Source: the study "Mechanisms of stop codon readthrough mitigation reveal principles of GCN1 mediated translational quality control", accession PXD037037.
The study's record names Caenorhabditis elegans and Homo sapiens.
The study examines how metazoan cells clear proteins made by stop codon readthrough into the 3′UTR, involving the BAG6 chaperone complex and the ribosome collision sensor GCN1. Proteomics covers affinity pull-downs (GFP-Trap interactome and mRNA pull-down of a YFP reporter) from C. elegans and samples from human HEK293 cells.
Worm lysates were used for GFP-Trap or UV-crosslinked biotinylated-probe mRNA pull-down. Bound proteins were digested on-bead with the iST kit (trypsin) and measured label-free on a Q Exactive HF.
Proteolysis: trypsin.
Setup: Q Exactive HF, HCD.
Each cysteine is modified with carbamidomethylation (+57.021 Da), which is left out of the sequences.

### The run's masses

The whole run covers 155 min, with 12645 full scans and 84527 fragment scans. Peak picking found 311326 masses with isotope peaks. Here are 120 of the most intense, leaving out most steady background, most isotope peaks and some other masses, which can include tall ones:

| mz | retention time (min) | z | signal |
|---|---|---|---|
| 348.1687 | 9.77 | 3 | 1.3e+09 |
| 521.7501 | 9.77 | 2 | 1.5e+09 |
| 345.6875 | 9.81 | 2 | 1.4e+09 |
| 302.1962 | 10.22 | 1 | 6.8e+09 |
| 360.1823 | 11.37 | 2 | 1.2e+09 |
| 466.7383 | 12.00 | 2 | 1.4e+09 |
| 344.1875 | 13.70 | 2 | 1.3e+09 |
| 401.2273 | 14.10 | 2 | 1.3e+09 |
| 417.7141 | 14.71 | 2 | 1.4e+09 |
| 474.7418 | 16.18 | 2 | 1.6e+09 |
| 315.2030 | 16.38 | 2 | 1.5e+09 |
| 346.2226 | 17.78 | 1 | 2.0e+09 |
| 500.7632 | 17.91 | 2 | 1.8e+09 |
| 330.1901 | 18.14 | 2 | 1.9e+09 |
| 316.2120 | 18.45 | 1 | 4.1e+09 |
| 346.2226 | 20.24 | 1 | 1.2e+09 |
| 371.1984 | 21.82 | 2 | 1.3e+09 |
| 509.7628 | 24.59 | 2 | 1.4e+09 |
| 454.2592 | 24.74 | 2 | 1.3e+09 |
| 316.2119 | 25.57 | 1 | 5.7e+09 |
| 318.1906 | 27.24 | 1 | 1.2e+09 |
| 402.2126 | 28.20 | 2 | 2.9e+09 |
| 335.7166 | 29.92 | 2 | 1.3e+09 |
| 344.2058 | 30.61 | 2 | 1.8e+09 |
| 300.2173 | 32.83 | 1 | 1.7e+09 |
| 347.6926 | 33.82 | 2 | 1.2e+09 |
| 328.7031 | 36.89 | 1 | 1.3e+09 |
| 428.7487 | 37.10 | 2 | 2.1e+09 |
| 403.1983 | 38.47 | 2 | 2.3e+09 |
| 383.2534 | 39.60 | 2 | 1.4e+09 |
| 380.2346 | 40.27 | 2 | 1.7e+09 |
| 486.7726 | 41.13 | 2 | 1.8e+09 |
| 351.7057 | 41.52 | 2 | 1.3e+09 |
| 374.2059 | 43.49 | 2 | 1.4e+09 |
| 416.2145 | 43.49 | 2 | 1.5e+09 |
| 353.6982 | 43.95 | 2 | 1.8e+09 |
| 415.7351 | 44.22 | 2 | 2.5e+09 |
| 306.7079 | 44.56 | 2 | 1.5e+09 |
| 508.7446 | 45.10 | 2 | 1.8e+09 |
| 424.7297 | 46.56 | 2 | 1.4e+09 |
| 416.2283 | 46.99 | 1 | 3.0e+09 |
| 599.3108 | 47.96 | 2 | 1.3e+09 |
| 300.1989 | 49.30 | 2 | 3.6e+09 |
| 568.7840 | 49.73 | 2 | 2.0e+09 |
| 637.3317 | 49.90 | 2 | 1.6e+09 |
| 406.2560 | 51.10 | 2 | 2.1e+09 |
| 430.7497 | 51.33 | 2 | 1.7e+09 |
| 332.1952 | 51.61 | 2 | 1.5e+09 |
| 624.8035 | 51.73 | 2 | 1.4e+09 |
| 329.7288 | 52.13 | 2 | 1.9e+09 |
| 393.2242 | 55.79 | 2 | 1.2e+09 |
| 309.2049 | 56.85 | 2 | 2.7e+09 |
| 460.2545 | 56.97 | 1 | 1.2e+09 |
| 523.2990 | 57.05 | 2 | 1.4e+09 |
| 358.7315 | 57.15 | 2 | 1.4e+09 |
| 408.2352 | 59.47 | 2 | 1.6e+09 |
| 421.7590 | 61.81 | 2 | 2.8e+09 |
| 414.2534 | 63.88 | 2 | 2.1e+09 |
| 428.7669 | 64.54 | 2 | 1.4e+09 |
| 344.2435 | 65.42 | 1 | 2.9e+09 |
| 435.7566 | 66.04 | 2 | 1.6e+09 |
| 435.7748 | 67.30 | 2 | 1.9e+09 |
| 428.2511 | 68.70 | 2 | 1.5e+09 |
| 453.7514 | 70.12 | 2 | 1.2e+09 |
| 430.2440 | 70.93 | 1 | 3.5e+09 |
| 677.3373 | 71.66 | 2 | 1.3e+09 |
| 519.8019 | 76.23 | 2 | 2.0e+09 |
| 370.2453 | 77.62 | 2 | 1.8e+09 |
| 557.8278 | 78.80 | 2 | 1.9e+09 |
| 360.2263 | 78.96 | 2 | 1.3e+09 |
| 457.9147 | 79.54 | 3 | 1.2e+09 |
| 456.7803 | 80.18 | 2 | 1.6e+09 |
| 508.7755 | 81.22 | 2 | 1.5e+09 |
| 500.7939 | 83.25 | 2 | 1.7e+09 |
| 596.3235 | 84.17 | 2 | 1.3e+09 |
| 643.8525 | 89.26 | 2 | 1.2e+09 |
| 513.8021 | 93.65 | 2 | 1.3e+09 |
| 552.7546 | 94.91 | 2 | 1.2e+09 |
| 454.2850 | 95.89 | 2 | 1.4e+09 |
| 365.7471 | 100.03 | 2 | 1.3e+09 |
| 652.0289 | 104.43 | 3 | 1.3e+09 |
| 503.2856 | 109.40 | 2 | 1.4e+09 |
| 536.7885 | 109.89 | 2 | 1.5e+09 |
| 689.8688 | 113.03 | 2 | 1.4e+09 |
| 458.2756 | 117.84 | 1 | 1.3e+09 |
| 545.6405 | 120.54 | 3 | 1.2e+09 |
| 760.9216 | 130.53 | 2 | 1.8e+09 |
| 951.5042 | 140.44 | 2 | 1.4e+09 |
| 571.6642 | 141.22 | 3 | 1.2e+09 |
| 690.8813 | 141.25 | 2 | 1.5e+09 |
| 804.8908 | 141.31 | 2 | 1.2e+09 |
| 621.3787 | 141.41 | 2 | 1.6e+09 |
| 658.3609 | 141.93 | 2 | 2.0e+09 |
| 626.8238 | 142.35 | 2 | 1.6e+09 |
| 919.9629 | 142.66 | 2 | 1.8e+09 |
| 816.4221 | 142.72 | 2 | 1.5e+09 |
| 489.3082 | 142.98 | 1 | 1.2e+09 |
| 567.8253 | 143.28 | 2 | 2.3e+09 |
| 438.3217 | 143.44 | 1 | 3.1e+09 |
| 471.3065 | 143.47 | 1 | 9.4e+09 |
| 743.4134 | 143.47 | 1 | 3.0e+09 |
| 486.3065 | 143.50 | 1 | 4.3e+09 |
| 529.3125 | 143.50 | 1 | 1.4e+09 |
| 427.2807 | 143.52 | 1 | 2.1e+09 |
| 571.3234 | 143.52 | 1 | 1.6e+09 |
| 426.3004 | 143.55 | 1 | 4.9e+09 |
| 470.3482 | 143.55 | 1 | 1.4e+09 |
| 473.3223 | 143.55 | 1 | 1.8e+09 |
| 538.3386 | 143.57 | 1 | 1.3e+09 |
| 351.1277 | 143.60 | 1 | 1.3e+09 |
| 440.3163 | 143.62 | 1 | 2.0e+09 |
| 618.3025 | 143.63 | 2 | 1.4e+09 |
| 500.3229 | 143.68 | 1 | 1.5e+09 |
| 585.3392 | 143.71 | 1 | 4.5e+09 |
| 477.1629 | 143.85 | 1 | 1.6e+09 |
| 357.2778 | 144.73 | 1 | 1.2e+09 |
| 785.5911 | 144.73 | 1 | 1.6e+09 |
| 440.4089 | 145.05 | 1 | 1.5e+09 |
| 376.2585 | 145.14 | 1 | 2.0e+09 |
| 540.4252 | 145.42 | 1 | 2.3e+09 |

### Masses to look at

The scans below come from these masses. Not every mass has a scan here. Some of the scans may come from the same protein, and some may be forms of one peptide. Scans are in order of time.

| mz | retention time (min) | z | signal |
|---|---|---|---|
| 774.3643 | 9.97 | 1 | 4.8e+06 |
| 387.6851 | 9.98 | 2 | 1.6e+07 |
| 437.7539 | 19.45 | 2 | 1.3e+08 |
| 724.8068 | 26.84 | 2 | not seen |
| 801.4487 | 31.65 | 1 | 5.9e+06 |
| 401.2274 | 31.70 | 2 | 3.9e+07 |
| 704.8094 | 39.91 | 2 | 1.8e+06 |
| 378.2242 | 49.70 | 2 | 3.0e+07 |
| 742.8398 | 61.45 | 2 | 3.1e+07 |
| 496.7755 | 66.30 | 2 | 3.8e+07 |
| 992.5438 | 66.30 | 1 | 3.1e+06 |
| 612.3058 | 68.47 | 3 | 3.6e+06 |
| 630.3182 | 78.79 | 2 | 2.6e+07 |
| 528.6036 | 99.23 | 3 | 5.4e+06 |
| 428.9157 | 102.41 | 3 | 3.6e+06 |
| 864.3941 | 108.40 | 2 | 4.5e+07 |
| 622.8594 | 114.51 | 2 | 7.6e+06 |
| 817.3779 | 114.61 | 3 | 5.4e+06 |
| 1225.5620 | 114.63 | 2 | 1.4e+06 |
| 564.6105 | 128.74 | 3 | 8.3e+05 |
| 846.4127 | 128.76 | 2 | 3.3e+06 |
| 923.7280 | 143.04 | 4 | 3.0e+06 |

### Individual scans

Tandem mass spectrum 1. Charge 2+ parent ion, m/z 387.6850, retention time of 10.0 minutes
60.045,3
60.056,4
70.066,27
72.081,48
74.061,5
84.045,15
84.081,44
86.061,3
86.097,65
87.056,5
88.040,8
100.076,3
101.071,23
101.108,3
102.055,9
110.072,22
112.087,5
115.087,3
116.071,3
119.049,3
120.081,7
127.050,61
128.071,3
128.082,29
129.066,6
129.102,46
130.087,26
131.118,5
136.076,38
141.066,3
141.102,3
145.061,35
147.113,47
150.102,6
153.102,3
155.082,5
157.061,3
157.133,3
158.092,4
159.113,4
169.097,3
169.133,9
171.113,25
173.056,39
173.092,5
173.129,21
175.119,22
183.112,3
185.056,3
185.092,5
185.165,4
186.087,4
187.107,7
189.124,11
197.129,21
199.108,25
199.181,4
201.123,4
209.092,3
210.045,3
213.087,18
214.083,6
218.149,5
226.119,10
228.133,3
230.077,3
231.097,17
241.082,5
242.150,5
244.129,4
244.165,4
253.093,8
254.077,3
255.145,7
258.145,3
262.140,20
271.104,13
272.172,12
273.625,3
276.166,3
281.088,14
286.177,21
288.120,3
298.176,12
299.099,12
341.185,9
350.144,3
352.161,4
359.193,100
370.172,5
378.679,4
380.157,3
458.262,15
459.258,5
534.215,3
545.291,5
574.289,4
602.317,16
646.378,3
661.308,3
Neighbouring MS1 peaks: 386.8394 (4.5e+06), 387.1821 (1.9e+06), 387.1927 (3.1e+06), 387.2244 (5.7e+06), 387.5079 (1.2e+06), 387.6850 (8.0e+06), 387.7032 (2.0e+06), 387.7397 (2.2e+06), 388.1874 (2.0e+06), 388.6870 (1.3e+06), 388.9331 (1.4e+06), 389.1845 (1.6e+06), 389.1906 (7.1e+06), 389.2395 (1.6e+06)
What it could be:
1. GDGSVPDK (99%)
Source protein: Cytochrome c oxidase assembly factor 5 (coa-5, Q9XW18)
What each peak is: y3+ (359.193), imm V (72.081), y1+ (147.113), y1-H2O+ (129.102), imm K-NH3 (84.081), b2+ (173.056), a2+ (145.061), imm P (70.066), y1-NH3+ (130.087), y2+ (262.140), y6+ (602.317), y4+ (458.262), b4-H2O+ (299.099), y3-H2O+ (341.185), imm D (88.040), y5+ (545.291), y2-H2O+ (244.129), precursor-H2O++ (378.679), imm K (101.108), b3+ (230.077), imm S (60.045)

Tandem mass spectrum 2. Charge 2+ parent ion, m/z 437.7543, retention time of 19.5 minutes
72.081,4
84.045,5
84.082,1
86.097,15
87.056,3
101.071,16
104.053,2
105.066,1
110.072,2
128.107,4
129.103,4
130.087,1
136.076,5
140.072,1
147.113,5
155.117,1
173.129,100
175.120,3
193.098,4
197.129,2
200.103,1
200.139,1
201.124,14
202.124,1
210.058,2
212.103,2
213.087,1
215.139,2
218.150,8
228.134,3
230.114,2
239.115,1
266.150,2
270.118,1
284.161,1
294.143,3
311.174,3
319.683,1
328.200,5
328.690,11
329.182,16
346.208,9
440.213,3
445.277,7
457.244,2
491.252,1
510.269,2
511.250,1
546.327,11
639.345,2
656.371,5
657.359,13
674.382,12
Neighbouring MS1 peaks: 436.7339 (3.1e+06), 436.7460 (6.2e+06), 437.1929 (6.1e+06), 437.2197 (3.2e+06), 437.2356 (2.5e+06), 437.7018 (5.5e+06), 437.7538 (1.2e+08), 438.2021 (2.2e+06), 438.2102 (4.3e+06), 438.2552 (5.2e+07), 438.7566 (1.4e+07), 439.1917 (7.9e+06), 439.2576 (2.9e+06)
What it could be: unknown

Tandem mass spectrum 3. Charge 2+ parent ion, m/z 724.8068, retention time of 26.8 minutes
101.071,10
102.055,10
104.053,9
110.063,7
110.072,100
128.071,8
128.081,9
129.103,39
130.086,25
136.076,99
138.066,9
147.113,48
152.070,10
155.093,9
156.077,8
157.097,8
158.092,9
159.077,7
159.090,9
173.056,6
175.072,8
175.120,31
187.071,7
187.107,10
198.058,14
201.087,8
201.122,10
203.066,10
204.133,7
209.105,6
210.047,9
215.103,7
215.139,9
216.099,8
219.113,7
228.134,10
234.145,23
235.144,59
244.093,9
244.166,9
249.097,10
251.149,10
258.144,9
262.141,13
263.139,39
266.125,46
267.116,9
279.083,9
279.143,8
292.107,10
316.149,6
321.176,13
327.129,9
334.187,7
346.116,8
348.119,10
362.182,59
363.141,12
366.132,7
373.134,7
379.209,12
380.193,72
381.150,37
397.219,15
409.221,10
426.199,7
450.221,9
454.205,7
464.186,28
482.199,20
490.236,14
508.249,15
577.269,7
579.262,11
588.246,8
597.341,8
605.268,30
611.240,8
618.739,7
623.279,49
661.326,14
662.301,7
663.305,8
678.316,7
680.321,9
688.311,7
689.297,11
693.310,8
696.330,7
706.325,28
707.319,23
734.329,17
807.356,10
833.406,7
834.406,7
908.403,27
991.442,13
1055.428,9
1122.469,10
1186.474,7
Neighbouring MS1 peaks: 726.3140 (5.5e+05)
What it could be:
1. VYMM[Oxidation]TNNEESSK (98%)
Source protein: Mitochondrial import receptor subunit tomm-70 (tomm-70, Q02335)
What each peak is: imm Y (136.076), a2+ (235.144), y1+ (147.113), y1-H2O+ (129.103), b2+ (263.139), y8+ (908.403), y1-NH3+ (130.086), y2+ (234.145), y3+ (321.176), y5+ (579.262), y10-CH4SO+ (1122.469), y7+ (807.356), imm E (102.055), y9+ (1055.428), y4+ (450.221), imm M (104.053), y6+ (693.310), y10+ (1186.474), NEE internal (373.134)

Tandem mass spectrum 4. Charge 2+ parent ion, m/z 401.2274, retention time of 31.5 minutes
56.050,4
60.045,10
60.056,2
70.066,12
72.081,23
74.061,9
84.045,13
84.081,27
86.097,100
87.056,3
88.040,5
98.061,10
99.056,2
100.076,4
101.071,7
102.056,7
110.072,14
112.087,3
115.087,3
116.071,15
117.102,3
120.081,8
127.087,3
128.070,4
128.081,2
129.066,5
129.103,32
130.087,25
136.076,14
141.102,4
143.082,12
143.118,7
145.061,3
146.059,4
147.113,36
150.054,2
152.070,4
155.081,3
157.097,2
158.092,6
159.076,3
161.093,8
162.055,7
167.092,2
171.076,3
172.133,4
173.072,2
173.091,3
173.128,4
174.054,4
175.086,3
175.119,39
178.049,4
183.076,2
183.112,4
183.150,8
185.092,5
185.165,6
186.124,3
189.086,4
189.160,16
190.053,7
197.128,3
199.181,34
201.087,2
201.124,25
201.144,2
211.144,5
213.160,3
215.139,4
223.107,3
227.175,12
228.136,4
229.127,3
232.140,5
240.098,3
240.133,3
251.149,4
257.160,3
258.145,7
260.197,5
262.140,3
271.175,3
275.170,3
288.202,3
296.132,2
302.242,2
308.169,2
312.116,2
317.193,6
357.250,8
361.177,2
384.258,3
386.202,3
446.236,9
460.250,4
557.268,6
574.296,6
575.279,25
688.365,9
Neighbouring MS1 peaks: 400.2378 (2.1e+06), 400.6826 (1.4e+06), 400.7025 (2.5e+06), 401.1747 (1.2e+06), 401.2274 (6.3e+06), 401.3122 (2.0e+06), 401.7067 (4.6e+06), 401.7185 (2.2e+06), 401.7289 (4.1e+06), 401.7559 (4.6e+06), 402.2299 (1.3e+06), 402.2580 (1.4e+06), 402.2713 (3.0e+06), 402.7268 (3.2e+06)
What it could be:
1. LLEEAAR (95%)
Source protein: Mitochondrial import receptor subunit tomm-70 (tomm-70, Q02335)
What each peak is: imm L/I (86.097), y1+ (175.119), a2+ (199.181), y5+ (575.279), imm E-H2O (84.045), b2+ (227.175), y4+ (446.236), y6+ (688.365), imm E (102.056), y1-NH3+ (158.092), y3+ (317.193), y5-H2O+ (557.268), imm R-NH3 (112.087), y2-NH3+ (229.127)

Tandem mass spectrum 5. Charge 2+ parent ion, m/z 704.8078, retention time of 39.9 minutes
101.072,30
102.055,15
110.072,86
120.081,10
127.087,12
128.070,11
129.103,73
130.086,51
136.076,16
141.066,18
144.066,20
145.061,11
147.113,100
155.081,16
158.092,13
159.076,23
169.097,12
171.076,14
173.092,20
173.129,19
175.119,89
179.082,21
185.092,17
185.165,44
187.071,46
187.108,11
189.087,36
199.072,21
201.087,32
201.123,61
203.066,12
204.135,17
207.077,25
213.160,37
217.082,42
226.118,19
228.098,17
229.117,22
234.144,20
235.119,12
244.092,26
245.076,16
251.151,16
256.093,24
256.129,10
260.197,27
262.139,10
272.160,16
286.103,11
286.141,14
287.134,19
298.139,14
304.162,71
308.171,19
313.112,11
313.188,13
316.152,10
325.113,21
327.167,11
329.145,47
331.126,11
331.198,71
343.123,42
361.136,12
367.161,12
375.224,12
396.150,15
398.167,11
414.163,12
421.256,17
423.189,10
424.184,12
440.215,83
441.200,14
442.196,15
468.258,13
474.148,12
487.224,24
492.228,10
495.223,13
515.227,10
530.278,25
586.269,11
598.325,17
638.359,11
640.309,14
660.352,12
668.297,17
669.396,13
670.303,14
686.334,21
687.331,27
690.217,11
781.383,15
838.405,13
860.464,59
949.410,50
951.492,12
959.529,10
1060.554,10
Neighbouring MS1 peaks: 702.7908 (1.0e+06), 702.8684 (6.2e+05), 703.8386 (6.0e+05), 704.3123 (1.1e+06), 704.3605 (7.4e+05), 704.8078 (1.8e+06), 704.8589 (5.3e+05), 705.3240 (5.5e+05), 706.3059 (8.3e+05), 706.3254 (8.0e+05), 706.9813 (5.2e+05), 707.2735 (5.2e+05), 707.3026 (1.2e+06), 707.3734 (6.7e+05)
What it could be:
1. DTGSVSEDENDIK (99%)
Source protein: SAM domain-containing protein (C32E12.1, P91122)
What each peak is: y1+ (147.113), y1-H2O+ (129.103), y1-NH3+ (130.086), y8+ (949.410), b2+ (217.082), b4-H2O+ (343.123), a2+ (189.087), y2+ (260.197), b3-H2O+ (256.093), b2-H2O+ (199.072), b5-H2O+ (442.196), imm E (102.055), b4+ (361.136), y3+ (375.224)

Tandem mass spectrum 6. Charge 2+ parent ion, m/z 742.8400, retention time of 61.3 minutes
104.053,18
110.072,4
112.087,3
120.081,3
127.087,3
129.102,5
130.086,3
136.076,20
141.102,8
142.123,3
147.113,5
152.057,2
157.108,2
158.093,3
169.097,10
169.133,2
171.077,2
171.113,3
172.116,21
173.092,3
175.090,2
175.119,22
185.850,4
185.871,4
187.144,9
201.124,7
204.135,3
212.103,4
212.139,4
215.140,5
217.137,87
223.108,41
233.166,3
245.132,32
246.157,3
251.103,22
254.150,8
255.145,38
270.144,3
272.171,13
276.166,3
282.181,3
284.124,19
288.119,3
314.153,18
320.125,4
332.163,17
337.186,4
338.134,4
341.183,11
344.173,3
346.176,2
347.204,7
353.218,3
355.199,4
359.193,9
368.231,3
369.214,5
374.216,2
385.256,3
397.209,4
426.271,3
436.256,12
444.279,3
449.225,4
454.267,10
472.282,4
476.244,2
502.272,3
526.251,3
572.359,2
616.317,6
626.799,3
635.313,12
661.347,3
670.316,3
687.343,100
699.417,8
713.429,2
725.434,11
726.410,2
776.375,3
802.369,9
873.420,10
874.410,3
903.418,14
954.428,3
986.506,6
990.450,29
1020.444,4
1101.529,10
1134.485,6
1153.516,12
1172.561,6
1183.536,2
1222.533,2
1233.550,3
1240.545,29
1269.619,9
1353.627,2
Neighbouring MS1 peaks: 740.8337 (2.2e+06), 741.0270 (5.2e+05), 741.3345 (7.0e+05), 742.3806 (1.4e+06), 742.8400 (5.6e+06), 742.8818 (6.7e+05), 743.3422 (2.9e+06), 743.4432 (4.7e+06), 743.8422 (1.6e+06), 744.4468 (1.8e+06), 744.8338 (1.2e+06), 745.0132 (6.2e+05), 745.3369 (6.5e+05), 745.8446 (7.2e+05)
What it could be:
1. MLSYSTDPNEATR (99%)
Source protein: Mitochondrial import receptor subunit tomm-70 (tomm-70, Q02335)
What each peak is: y6+ (687.343), a2+ (217.137), SY-CO internal (223.108), b2+ (245.132), y11+ (1240.545), y9+ (990.450), SY internal (251.103), y1+ (175.119), imm Y (136.076), b3-H2O+ (314.153), imm M (104.053), b3+ (332.163), y8+ (903.418), y10+ (1153.516), y7+ (802.369), LS internal (201.124), y3+ (347.204), SYS-H2O internal (320.125), SYS internal (338.134), PN internal (212.103), y6-NH3+ (670.316), y2+ (276.166), y6++ (344.173), imm R-NH3 (112.087), y1-NH3+ (158.093), AT internal (173.092), y12+ (1353.627), y1-H2O+ (157.108), y11-H2O+ (1222.533), y4+ (476.244)

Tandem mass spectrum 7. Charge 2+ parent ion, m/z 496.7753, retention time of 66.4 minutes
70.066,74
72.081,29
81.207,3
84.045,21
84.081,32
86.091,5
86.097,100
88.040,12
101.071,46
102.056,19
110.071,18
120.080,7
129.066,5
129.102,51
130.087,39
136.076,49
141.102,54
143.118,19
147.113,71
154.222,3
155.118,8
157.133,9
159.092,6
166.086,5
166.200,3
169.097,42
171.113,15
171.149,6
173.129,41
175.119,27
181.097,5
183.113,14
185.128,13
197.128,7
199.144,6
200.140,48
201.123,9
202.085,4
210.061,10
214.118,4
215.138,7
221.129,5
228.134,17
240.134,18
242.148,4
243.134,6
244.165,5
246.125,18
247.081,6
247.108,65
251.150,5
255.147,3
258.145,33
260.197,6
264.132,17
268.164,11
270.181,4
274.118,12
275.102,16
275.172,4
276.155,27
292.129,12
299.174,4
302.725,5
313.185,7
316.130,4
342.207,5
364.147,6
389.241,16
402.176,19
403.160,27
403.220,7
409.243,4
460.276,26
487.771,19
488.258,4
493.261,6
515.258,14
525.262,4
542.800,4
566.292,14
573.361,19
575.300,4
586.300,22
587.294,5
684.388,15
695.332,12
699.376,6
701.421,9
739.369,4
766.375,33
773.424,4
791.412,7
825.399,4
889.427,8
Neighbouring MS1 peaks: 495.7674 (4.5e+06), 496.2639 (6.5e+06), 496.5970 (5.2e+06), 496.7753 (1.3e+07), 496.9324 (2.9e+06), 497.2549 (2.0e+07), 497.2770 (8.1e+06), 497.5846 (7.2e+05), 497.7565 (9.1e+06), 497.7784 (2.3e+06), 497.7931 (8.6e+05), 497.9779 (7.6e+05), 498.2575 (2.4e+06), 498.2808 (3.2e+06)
What it could be:
1. QYQLALEK (99%)
Source protein: Mitochondrial import receptor subunit tomm-70 (tomm-70, Q02335)
What each peak is: imm L/I (86.097), y1+ (147.113), y1-H2O+ (129.102), imm Y (136.076), a1+ (101.071), y1-NH3+ (130.087), y2-H2O+ (258.145), imm K-NH3 (84.081), y2+ (276.155), b3-NH3+ (403.160), y4+ (460.276), b5-H2O+ (586.300), imm E-H2O (84.045), precursor-H2O++ (487.771), imm E (102.056), b3-H2O+ (402.176), y5+ (573.361), a2+ (264.132), b2-NH3+ (275.102), y3+ (389.241), y6-NH3+ (684.388), b4-H2O+ (515.258), b2+ (292.129), b2-H2O+ (274.118), y6+ (701.421), QLA internal (313.185), b6-H2O+ (699.376), y6-H2O++ (342.207), precursor-NH3++ (488.258)

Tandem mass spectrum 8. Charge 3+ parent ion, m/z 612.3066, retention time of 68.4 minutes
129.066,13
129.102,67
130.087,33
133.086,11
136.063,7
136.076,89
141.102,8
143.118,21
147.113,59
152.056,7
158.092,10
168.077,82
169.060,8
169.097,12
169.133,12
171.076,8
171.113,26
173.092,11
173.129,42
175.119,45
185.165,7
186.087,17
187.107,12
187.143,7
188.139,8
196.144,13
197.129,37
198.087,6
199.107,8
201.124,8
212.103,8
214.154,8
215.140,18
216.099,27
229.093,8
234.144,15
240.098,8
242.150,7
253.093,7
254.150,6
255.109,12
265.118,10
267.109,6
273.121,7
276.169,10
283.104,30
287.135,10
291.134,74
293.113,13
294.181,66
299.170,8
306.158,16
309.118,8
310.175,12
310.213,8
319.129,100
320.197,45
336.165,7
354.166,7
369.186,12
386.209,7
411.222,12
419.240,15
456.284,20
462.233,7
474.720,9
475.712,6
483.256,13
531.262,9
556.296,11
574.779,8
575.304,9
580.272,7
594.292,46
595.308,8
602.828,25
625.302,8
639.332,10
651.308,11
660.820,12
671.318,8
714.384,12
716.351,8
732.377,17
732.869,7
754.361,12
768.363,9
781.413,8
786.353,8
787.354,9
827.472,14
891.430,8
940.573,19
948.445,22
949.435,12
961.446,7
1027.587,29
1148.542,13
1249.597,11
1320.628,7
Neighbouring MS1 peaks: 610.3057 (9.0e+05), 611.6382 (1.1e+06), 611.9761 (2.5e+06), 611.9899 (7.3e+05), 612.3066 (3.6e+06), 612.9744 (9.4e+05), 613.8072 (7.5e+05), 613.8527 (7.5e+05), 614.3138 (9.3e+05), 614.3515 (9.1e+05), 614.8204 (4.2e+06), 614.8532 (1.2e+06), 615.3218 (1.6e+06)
What it could be: unidentified

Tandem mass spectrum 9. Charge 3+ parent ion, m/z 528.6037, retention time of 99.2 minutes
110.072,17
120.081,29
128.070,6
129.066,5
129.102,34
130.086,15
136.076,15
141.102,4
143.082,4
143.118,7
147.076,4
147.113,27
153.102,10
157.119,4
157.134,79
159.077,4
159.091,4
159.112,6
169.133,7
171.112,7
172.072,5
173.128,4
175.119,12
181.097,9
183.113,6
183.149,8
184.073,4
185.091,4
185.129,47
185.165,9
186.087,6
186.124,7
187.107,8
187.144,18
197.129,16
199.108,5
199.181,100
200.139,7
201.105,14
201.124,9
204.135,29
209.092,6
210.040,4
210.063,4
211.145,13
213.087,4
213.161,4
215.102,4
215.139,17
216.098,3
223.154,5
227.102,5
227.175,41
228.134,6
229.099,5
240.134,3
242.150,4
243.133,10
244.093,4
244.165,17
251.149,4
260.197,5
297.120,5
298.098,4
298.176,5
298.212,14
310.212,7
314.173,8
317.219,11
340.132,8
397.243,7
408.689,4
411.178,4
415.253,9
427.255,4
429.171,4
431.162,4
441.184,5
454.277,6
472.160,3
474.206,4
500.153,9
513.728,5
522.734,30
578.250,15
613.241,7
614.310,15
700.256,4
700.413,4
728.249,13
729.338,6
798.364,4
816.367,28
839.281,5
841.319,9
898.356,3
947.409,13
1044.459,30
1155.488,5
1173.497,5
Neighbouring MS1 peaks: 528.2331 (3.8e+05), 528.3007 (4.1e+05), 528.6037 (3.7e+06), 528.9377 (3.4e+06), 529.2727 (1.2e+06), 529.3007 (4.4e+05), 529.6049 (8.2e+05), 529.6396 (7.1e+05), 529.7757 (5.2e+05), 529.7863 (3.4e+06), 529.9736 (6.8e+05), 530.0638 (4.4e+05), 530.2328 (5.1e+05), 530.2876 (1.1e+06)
What it could be:
1. LLAIEPMSDCHIGK (99%)
Source protein: Mitochondrial import receptor subunit tomm-70 (tomm-70, Q02335)
What each peak is: a2+ (199.181), b2+ (227.175), y1-H2O+ (129.102), y9++ (522.734), y9+ (1044.459), y2+ (204.135), y7+ (816.367), y1+ (147.113), imm H (110.072), y1-NH3+ (130.086), y10-H2O++ (578.250), y5+ (614.310), b3+ (298.212), PMSDCH internal (728.249), y8+ (947.409), y3+ (317.219), SDCH internal (500.153), y2-NH3+ (187.107), AIE internal (314.173), y2-H2O+ (186.124), y4+ (454.277), y3++ (159.112), y6+ (729.338), y10+ (1173.497), y10-H2O+ (1155.488), y9-H2O++ (513.728), y7++ (408.689), LAIE internal (427.255), y8++ (474.206), PMSD internal (431.162), y7-H2O+ (798.364), CHI internal (411.178)

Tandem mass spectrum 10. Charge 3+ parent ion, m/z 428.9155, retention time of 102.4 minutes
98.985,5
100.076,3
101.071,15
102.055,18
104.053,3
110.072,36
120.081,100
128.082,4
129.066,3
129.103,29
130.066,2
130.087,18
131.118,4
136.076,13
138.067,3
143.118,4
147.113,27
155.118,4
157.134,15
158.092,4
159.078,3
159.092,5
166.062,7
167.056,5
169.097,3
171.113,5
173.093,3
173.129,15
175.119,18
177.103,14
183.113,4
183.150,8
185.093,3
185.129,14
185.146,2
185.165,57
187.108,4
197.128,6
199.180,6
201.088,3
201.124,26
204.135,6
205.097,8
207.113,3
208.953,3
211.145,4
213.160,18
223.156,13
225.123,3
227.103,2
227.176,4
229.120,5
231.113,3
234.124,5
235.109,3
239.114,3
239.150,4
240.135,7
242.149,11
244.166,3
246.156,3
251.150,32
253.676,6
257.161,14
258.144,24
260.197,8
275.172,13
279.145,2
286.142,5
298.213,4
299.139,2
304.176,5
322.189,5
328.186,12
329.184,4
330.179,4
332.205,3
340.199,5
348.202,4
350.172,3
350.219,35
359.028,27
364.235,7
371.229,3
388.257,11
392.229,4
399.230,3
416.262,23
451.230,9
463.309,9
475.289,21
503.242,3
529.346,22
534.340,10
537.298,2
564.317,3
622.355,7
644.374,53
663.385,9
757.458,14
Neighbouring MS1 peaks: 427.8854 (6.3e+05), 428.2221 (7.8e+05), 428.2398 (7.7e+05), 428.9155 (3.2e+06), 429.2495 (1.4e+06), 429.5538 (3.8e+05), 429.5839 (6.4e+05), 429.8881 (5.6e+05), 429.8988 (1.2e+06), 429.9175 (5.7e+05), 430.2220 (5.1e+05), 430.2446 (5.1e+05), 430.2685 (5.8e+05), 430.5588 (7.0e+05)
What it could be:
1. VIHLAEFSLQK (99%)
Source protein: Acyl-coenzyme A thioesterase 8 (CELE_Y87G2A.2, Q9U1Q5)
What each peak is: imm F (120.081), a2+ (185.165), imm H (110.072), b3+ (350.219), y1-H2O+ (129.103), y1+ (147.113), y2-NH3+ (258.144), y4+ (475.289), b2+ (213.160), y1-NH3+ (130.087), imm E (102.055), imm Q (101.071), y2-H2O+ (257.161), y2+ (275.172), y3+ (388.257), b5+ (534.340), HLAE internal (451.230), b6+ (663.385), y5+ (622.355), IHL internal (364.235), HLA internal (322.189), SLQ internal (329.184), b3-H2O+ (332.205), y3-NH3+ (371.229)

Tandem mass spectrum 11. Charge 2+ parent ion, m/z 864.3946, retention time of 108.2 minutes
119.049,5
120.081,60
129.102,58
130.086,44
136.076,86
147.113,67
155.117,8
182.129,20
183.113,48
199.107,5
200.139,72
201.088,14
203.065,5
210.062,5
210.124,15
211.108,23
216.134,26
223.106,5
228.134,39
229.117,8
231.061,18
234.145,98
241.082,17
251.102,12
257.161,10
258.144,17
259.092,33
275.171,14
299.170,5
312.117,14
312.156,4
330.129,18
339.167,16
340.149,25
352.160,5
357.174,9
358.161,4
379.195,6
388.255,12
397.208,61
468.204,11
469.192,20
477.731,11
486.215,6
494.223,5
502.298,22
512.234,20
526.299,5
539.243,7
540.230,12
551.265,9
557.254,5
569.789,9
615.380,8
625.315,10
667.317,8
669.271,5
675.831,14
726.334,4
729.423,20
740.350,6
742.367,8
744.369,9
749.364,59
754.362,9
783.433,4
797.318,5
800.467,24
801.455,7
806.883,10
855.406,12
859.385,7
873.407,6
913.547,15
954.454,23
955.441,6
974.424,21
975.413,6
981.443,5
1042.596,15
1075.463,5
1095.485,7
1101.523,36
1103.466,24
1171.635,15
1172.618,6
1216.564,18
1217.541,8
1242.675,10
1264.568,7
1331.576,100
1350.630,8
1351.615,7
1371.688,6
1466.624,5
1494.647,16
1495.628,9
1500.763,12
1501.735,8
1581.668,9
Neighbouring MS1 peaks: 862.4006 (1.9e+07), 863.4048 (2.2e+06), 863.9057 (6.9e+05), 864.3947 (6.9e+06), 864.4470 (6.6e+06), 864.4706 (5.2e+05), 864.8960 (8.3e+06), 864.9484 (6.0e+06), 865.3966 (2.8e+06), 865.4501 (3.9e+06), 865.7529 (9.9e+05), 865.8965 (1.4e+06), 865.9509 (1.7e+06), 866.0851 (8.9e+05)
What it could be: no confident match
Seems to contain ions of: QVEEAEELANLNLQK/2 at m/z 864.45, with y1+ (147.113), b2+ (228.134), y2+ (275.171), b3+ (357.174), y3+ (388.255), y4+ (502.298), b5+ (557.254), y5+ (615.380), y6+ (729.423), y7+ (800.467), y8+ (913.547), y9+ (1042.596), y10+ (1171.635), y11+ (1242.675), y13+ (1500.763)

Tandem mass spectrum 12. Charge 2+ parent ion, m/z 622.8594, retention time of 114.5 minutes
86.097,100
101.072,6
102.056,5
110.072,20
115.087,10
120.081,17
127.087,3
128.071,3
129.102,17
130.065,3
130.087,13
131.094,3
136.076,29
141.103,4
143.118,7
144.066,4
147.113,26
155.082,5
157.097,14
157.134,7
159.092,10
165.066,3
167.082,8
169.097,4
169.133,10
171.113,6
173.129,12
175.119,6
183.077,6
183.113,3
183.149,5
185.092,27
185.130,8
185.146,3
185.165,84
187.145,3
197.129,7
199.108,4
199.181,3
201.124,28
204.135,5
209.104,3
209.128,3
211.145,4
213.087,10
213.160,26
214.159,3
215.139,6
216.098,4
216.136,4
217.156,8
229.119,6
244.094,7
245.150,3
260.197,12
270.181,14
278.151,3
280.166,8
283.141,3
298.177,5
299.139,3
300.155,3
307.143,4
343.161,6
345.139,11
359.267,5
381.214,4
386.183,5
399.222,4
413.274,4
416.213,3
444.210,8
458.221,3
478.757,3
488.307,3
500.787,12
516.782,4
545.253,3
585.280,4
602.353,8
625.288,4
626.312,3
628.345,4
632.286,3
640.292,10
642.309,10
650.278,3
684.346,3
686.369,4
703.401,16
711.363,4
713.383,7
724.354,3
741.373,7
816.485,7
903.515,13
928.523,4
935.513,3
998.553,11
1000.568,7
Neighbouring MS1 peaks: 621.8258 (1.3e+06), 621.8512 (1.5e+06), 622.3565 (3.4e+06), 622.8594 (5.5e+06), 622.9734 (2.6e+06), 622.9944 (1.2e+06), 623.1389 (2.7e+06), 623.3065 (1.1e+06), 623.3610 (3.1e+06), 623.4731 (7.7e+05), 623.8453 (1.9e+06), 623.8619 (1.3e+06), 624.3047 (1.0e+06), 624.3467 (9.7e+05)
What it could be: no peptide assigned

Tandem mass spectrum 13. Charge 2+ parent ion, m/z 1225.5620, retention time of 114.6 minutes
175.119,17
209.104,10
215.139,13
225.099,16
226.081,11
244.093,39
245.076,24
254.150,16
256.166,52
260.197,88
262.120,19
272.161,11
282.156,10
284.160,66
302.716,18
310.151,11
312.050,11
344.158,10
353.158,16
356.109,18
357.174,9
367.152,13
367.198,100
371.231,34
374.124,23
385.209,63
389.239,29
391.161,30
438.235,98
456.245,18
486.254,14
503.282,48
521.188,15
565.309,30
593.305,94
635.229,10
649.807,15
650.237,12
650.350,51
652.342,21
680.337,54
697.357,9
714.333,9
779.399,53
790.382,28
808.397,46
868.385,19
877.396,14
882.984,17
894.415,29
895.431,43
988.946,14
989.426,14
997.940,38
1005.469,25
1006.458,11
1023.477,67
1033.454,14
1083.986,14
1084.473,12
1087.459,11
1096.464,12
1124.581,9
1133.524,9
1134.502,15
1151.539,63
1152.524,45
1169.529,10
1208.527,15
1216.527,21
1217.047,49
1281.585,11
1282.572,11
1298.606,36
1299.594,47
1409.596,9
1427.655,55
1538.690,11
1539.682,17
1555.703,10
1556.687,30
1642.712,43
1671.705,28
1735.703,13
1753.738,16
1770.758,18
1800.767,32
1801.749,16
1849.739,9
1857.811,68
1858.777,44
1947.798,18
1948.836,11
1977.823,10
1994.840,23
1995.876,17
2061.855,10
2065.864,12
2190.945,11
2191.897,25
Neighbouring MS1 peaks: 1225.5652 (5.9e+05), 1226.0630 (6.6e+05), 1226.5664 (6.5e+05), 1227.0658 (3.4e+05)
What it could be:
1. [Acetyl]-AGITAHSQSQQFEEDEFNEIK (99%)
Source protein: Cytochrome c oxidase assembly factor 5 (coa-5, Q9XW18)
What each peak is: b4-H2O+ (367.198), b5-H2O+ (438.235), b6+ (593.305), y2+ (260.197), y15+ (1857.811), b10+ (1023.477), b3+ (284.160), b4+ (385.209), b11+ (1151.539), b13+ (1427.655), b7+ (680.337), y6+ (779.399), a3+ (256.166), y5+ (650.350), precursor-NH3++ (1217.047), y4+ (503.282), y10+ (1299.594), b8+ (808.397), y9+ (1152.524), b9+ (895.431), y13+ (1642.712), NE internal (244.093), y16++ (997.940), b12+ (1298.606), y3-H2O+ (371.231), b16+ (1800.767), a6+ (565.309), EFN internal (391.161), b14+ (1556.687), y3+ (389.239), y7+ (894.415), b8-H2O+ (790.382), b15+ (1671.705), b10-H2O+ (1005.469), ED internal (245.076), y16+ (1994.840), a7+ (652.342), FN internal (262.120), y14+ (1770.758), b5+ (456.245), b17+ (1947.798), b14-NH3+ (1539.682), y14-NH3+ (1753.738), GIT-H2O internal (254.150), HS internal (225.099), HSQ internal (353.158), b12++ (649.807), FEED internal (521.188), b11-NH3+ (1134.502), y4-NH3+ (486.254), y18++ (1083.986), y17++ (1033.454), y16-H2O++ (988.946), y7-NH3+ (877.396), y16-NH3++ (989.426), IT internal (215.139), b19+ (2190.945), NE-H2O internal (226.081), GIT internal (272.161), TAH internal (310.151), b19-NH3++ (1087.459), y10-NH3+ (1282.572), b12-NH3+ (1281.585), b10-NH3+ (1006.458), b14-H2O+ (1538.690), y16-NH3+ (1977.823), AH internal (209.104), b18+ (2061.855), QSQ internal (344.158), y12+ (1555.703), NEI internal (357.174), y11-H2O+ (1409.596), b13++ (714.333), b11-H2O+ (1133.524)

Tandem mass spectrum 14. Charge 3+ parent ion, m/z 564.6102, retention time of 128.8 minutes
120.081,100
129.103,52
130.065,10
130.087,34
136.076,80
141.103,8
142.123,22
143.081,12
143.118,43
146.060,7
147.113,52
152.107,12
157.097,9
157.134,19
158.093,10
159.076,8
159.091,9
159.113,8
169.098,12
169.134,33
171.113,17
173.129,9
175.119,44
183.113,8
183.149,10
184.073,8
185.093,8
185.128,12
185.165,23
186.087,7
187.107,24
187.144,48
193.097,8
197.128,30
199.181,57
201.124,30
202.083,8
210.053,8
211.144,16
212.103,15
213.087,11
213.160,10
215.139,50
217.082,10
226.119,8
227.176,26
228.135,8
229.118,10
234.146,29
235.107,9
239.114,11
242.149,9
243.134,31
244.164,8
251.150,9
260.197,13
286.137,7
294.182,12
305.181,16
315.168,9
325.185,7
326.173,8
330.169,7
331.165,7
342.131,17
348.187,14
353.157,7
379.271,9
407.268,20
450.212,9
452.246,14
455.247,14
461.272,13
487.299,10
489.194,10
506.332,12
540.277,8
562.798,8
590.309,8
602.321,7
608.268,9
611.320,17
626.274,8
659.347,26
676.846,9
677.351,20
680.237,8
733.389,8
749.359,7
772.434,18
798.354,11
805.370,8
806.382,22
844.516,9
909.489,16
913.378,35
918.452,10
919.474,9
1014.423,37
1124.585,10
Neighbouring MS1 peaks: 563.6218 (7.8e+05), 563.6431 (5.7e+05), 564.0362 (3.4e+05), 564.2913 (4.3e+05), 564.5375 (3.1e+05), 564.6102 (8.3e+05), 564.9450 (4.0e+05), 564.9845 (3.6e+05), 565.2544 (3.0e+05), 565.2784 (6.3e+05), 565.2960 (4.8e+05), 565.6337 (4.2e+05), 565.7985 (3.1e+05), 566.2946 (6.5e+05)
What it could be:
1. VANPDEFLESELNSK (99%)
Source protein: GPN-loop GTPase 1 (gop-2, P46577)
What each peak is: imm F (120.081), y1-H2O+ (129.103), y1+ (147.113), a2+ (143.118), y1-NH3+ (130.087), y2+ (234.146), y6-H2O+ (659.347), y7+ (806.382), y6+ (677.351), PDE internal (342.131), b2+ (171.113), y3+ (348.187), y4+ (461.272), PDEF internal (489.194), y8+ (919.474), b6-H2O+ (608.268), LNS internal (315.168), y5+ (590.309), b6+ (626.274), y6-H2O++ (330.169), y3-NH3+ (331.165)
Probable second peptide in the scan: LILEVSQHLGDNVVR/3 at m/z 564.65, with y1+ (175.119), b2+ (227.176), y4+ (487.299), y7+ (772.434), y8+ (909.489), y10+ (1124.585)

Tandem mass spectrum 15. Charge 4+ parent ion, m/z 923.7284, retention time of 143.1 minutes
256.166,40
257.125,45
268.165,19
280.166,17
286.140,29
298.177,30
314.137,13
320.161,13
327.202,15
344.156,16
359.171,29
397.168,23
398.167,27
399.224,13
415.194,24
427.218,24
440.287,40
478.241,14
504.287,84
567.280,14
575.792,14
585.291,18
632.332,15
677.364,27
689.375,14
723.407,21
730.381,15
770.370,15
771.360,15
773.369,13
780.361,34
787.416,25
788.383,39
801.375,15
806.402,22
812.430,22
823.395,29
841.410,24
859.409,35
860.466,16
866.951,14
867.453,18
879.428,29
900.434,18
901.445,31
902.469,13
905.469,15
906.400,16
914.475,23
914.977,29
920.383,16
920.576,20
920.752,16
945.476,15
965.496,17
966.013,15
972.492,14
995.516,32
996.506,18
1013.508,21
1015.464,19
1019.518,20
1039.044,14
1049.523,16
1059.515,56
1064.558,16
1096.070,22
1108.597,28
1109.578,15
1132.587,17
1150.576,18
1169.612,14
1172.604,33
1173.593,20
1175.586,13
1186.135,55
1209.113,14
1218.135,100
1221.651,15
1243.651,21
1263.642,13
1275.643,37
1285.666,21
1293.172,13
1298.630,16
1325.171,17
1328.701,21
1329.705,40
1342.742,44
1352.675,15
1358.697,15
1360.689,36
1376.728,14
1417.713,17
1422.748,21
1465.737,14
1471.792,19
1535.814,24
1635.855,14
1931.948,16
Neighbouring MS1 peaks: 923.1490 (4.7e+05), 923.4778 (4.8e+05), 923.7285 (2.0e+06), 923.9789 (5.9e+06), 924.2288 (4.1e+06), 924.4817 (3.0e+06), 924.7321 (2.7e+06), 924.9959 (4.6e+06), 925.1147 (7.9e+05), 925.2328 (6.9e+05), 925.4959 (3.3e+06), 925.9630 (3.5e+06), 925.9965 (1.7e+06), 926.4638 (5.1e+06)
What it could be:
1. LTTESANAAIAVDPFNFSAHVLHLLGTNGPEPM[Oxidation]IK (99%)
Source protein: Mitochondrial import receptor subunit tomm-70 (tomm-70, Q02335)
What each peak is: y22++ (1218.135), y4+ (504.287), y10+ (1059.515), y22-CH4SO++ (1186.135), ANA internal (257.125), AAI internal (256.166), y4-CH4SO+ (440.287), b8+ (788.383), y23++ (1275.643), y25++ (1360.689), b9+ (859.409), y11+ (1172.604), y10-CH4SO+ (995.516), y8+ (901.445), b3-H2O+ (298.177), PFN internal (359.171), AVD internal (286.140), y11-CH4SO+ (1108.597), NGPE internal (398.167), y7+ (787.416), b9-H2O+ (841.410), b4-H2O+ (427.218), y14+ (1535.814), y20++ (1096.070), y22+++ (812.430), y13+ (1422.748), y23-CH4SO++ (1243.651), y7-CH4SO+ (723.407), y12+ (1285.666), y25-CH4SO++ (1328.701), b6-H2O+ (585.291), y24++ (1325.171), y18++ (965.496), SANA internal (344.156), AAIA internal (327.202), b8-H2O+ (770.370), b8-NH3+ (771.360), y6+ (730.381), y19++ (1039.044), y21++ (1169.612), y22-H2O++ (1209.113), b10+ (972.492), y24-CH4SO++ (1293.172), IAVD internal (399.224)

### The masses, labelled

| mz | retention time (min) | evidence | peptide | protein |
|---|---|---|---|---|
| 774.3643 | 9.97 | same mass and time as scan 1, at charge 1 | GDGSVPDK | coa-5 |
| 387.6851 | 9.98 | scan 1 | GDGSVPDK | coa-5 |
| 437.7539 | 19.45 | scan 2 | not assigned | - |
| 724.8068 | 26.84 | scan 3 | VYMM[Oxidation]TNNEESSK | tomm-70 |
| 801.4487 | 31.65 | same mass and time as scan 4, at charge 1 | LLEEAAR | tomm-70 |
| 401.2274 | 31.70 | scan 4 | LLEEAAR | tomm-70 |
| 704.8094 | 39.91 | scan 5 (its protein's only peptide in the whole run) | DTGSVSEDENDIK | C32E12.1 (rests on one peptide) |
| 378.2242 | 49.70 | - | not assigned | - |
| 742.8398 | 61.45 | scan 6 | MLSYSTDPNEATR | tomm-70 |
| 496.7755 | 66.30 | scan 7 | QYQLALEK | tomm-70 |
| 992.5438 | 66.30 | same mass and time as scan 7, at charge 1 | QYQLALEK | tomm-70 |
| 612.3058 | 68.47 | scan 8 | not assigned | - |
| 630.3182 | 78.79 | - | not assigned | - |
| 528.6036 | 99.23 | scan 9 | LLAIEPMSDCHIGK | tomm-70 |
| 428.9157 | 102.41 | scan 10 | VIHLAEFSLQK | Acyl-coenzyme A thioesterase 8 (Q9U1Q5) |
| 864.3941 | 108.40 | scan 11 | not assigned | - |
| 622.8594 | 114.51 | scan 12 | not assigned | - |
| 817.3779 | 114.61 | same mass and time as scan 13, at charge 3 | [Acetyl]-AGITAHSQSQQFEEDEFNEIK | coa-5 |
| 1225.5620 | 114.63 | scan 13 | [Acetyl]-AGITAHSQSQQFEEDEFNEIK | coa-5 |
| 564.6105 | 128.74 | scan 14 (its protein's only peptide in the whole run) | VANPDEFLESELNSK | gop-2 (rests on one peptide) |
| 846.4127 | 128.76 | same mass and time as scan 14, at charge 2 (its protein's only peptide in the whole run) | VANPDEFLESELNSK | gop-2 (rests on one peptide) |
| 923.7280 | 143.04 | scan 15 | LTTESANAAIAVDPFNFSAHVLHLLGTNGPEPM[Oxidation]IK | tomm-70 |

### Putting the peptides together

- Scans 1 and 13: 2 peptides of Cytochrome c oxidase assembly factor 5 (coa-5, Q9XW18). These scans cover residues 2-22 and 60-67 of its 96 residues.
- Scans 3, 4, 6, 7, 9 and 15: 6 peptides of Mitochondrial import receptor subunit tomm-70 (tomm-70, Q02335). These scans cover residues 163-176, 224-231, 260-272, 441-452, 454-460 and 489-523 of its 569 residues.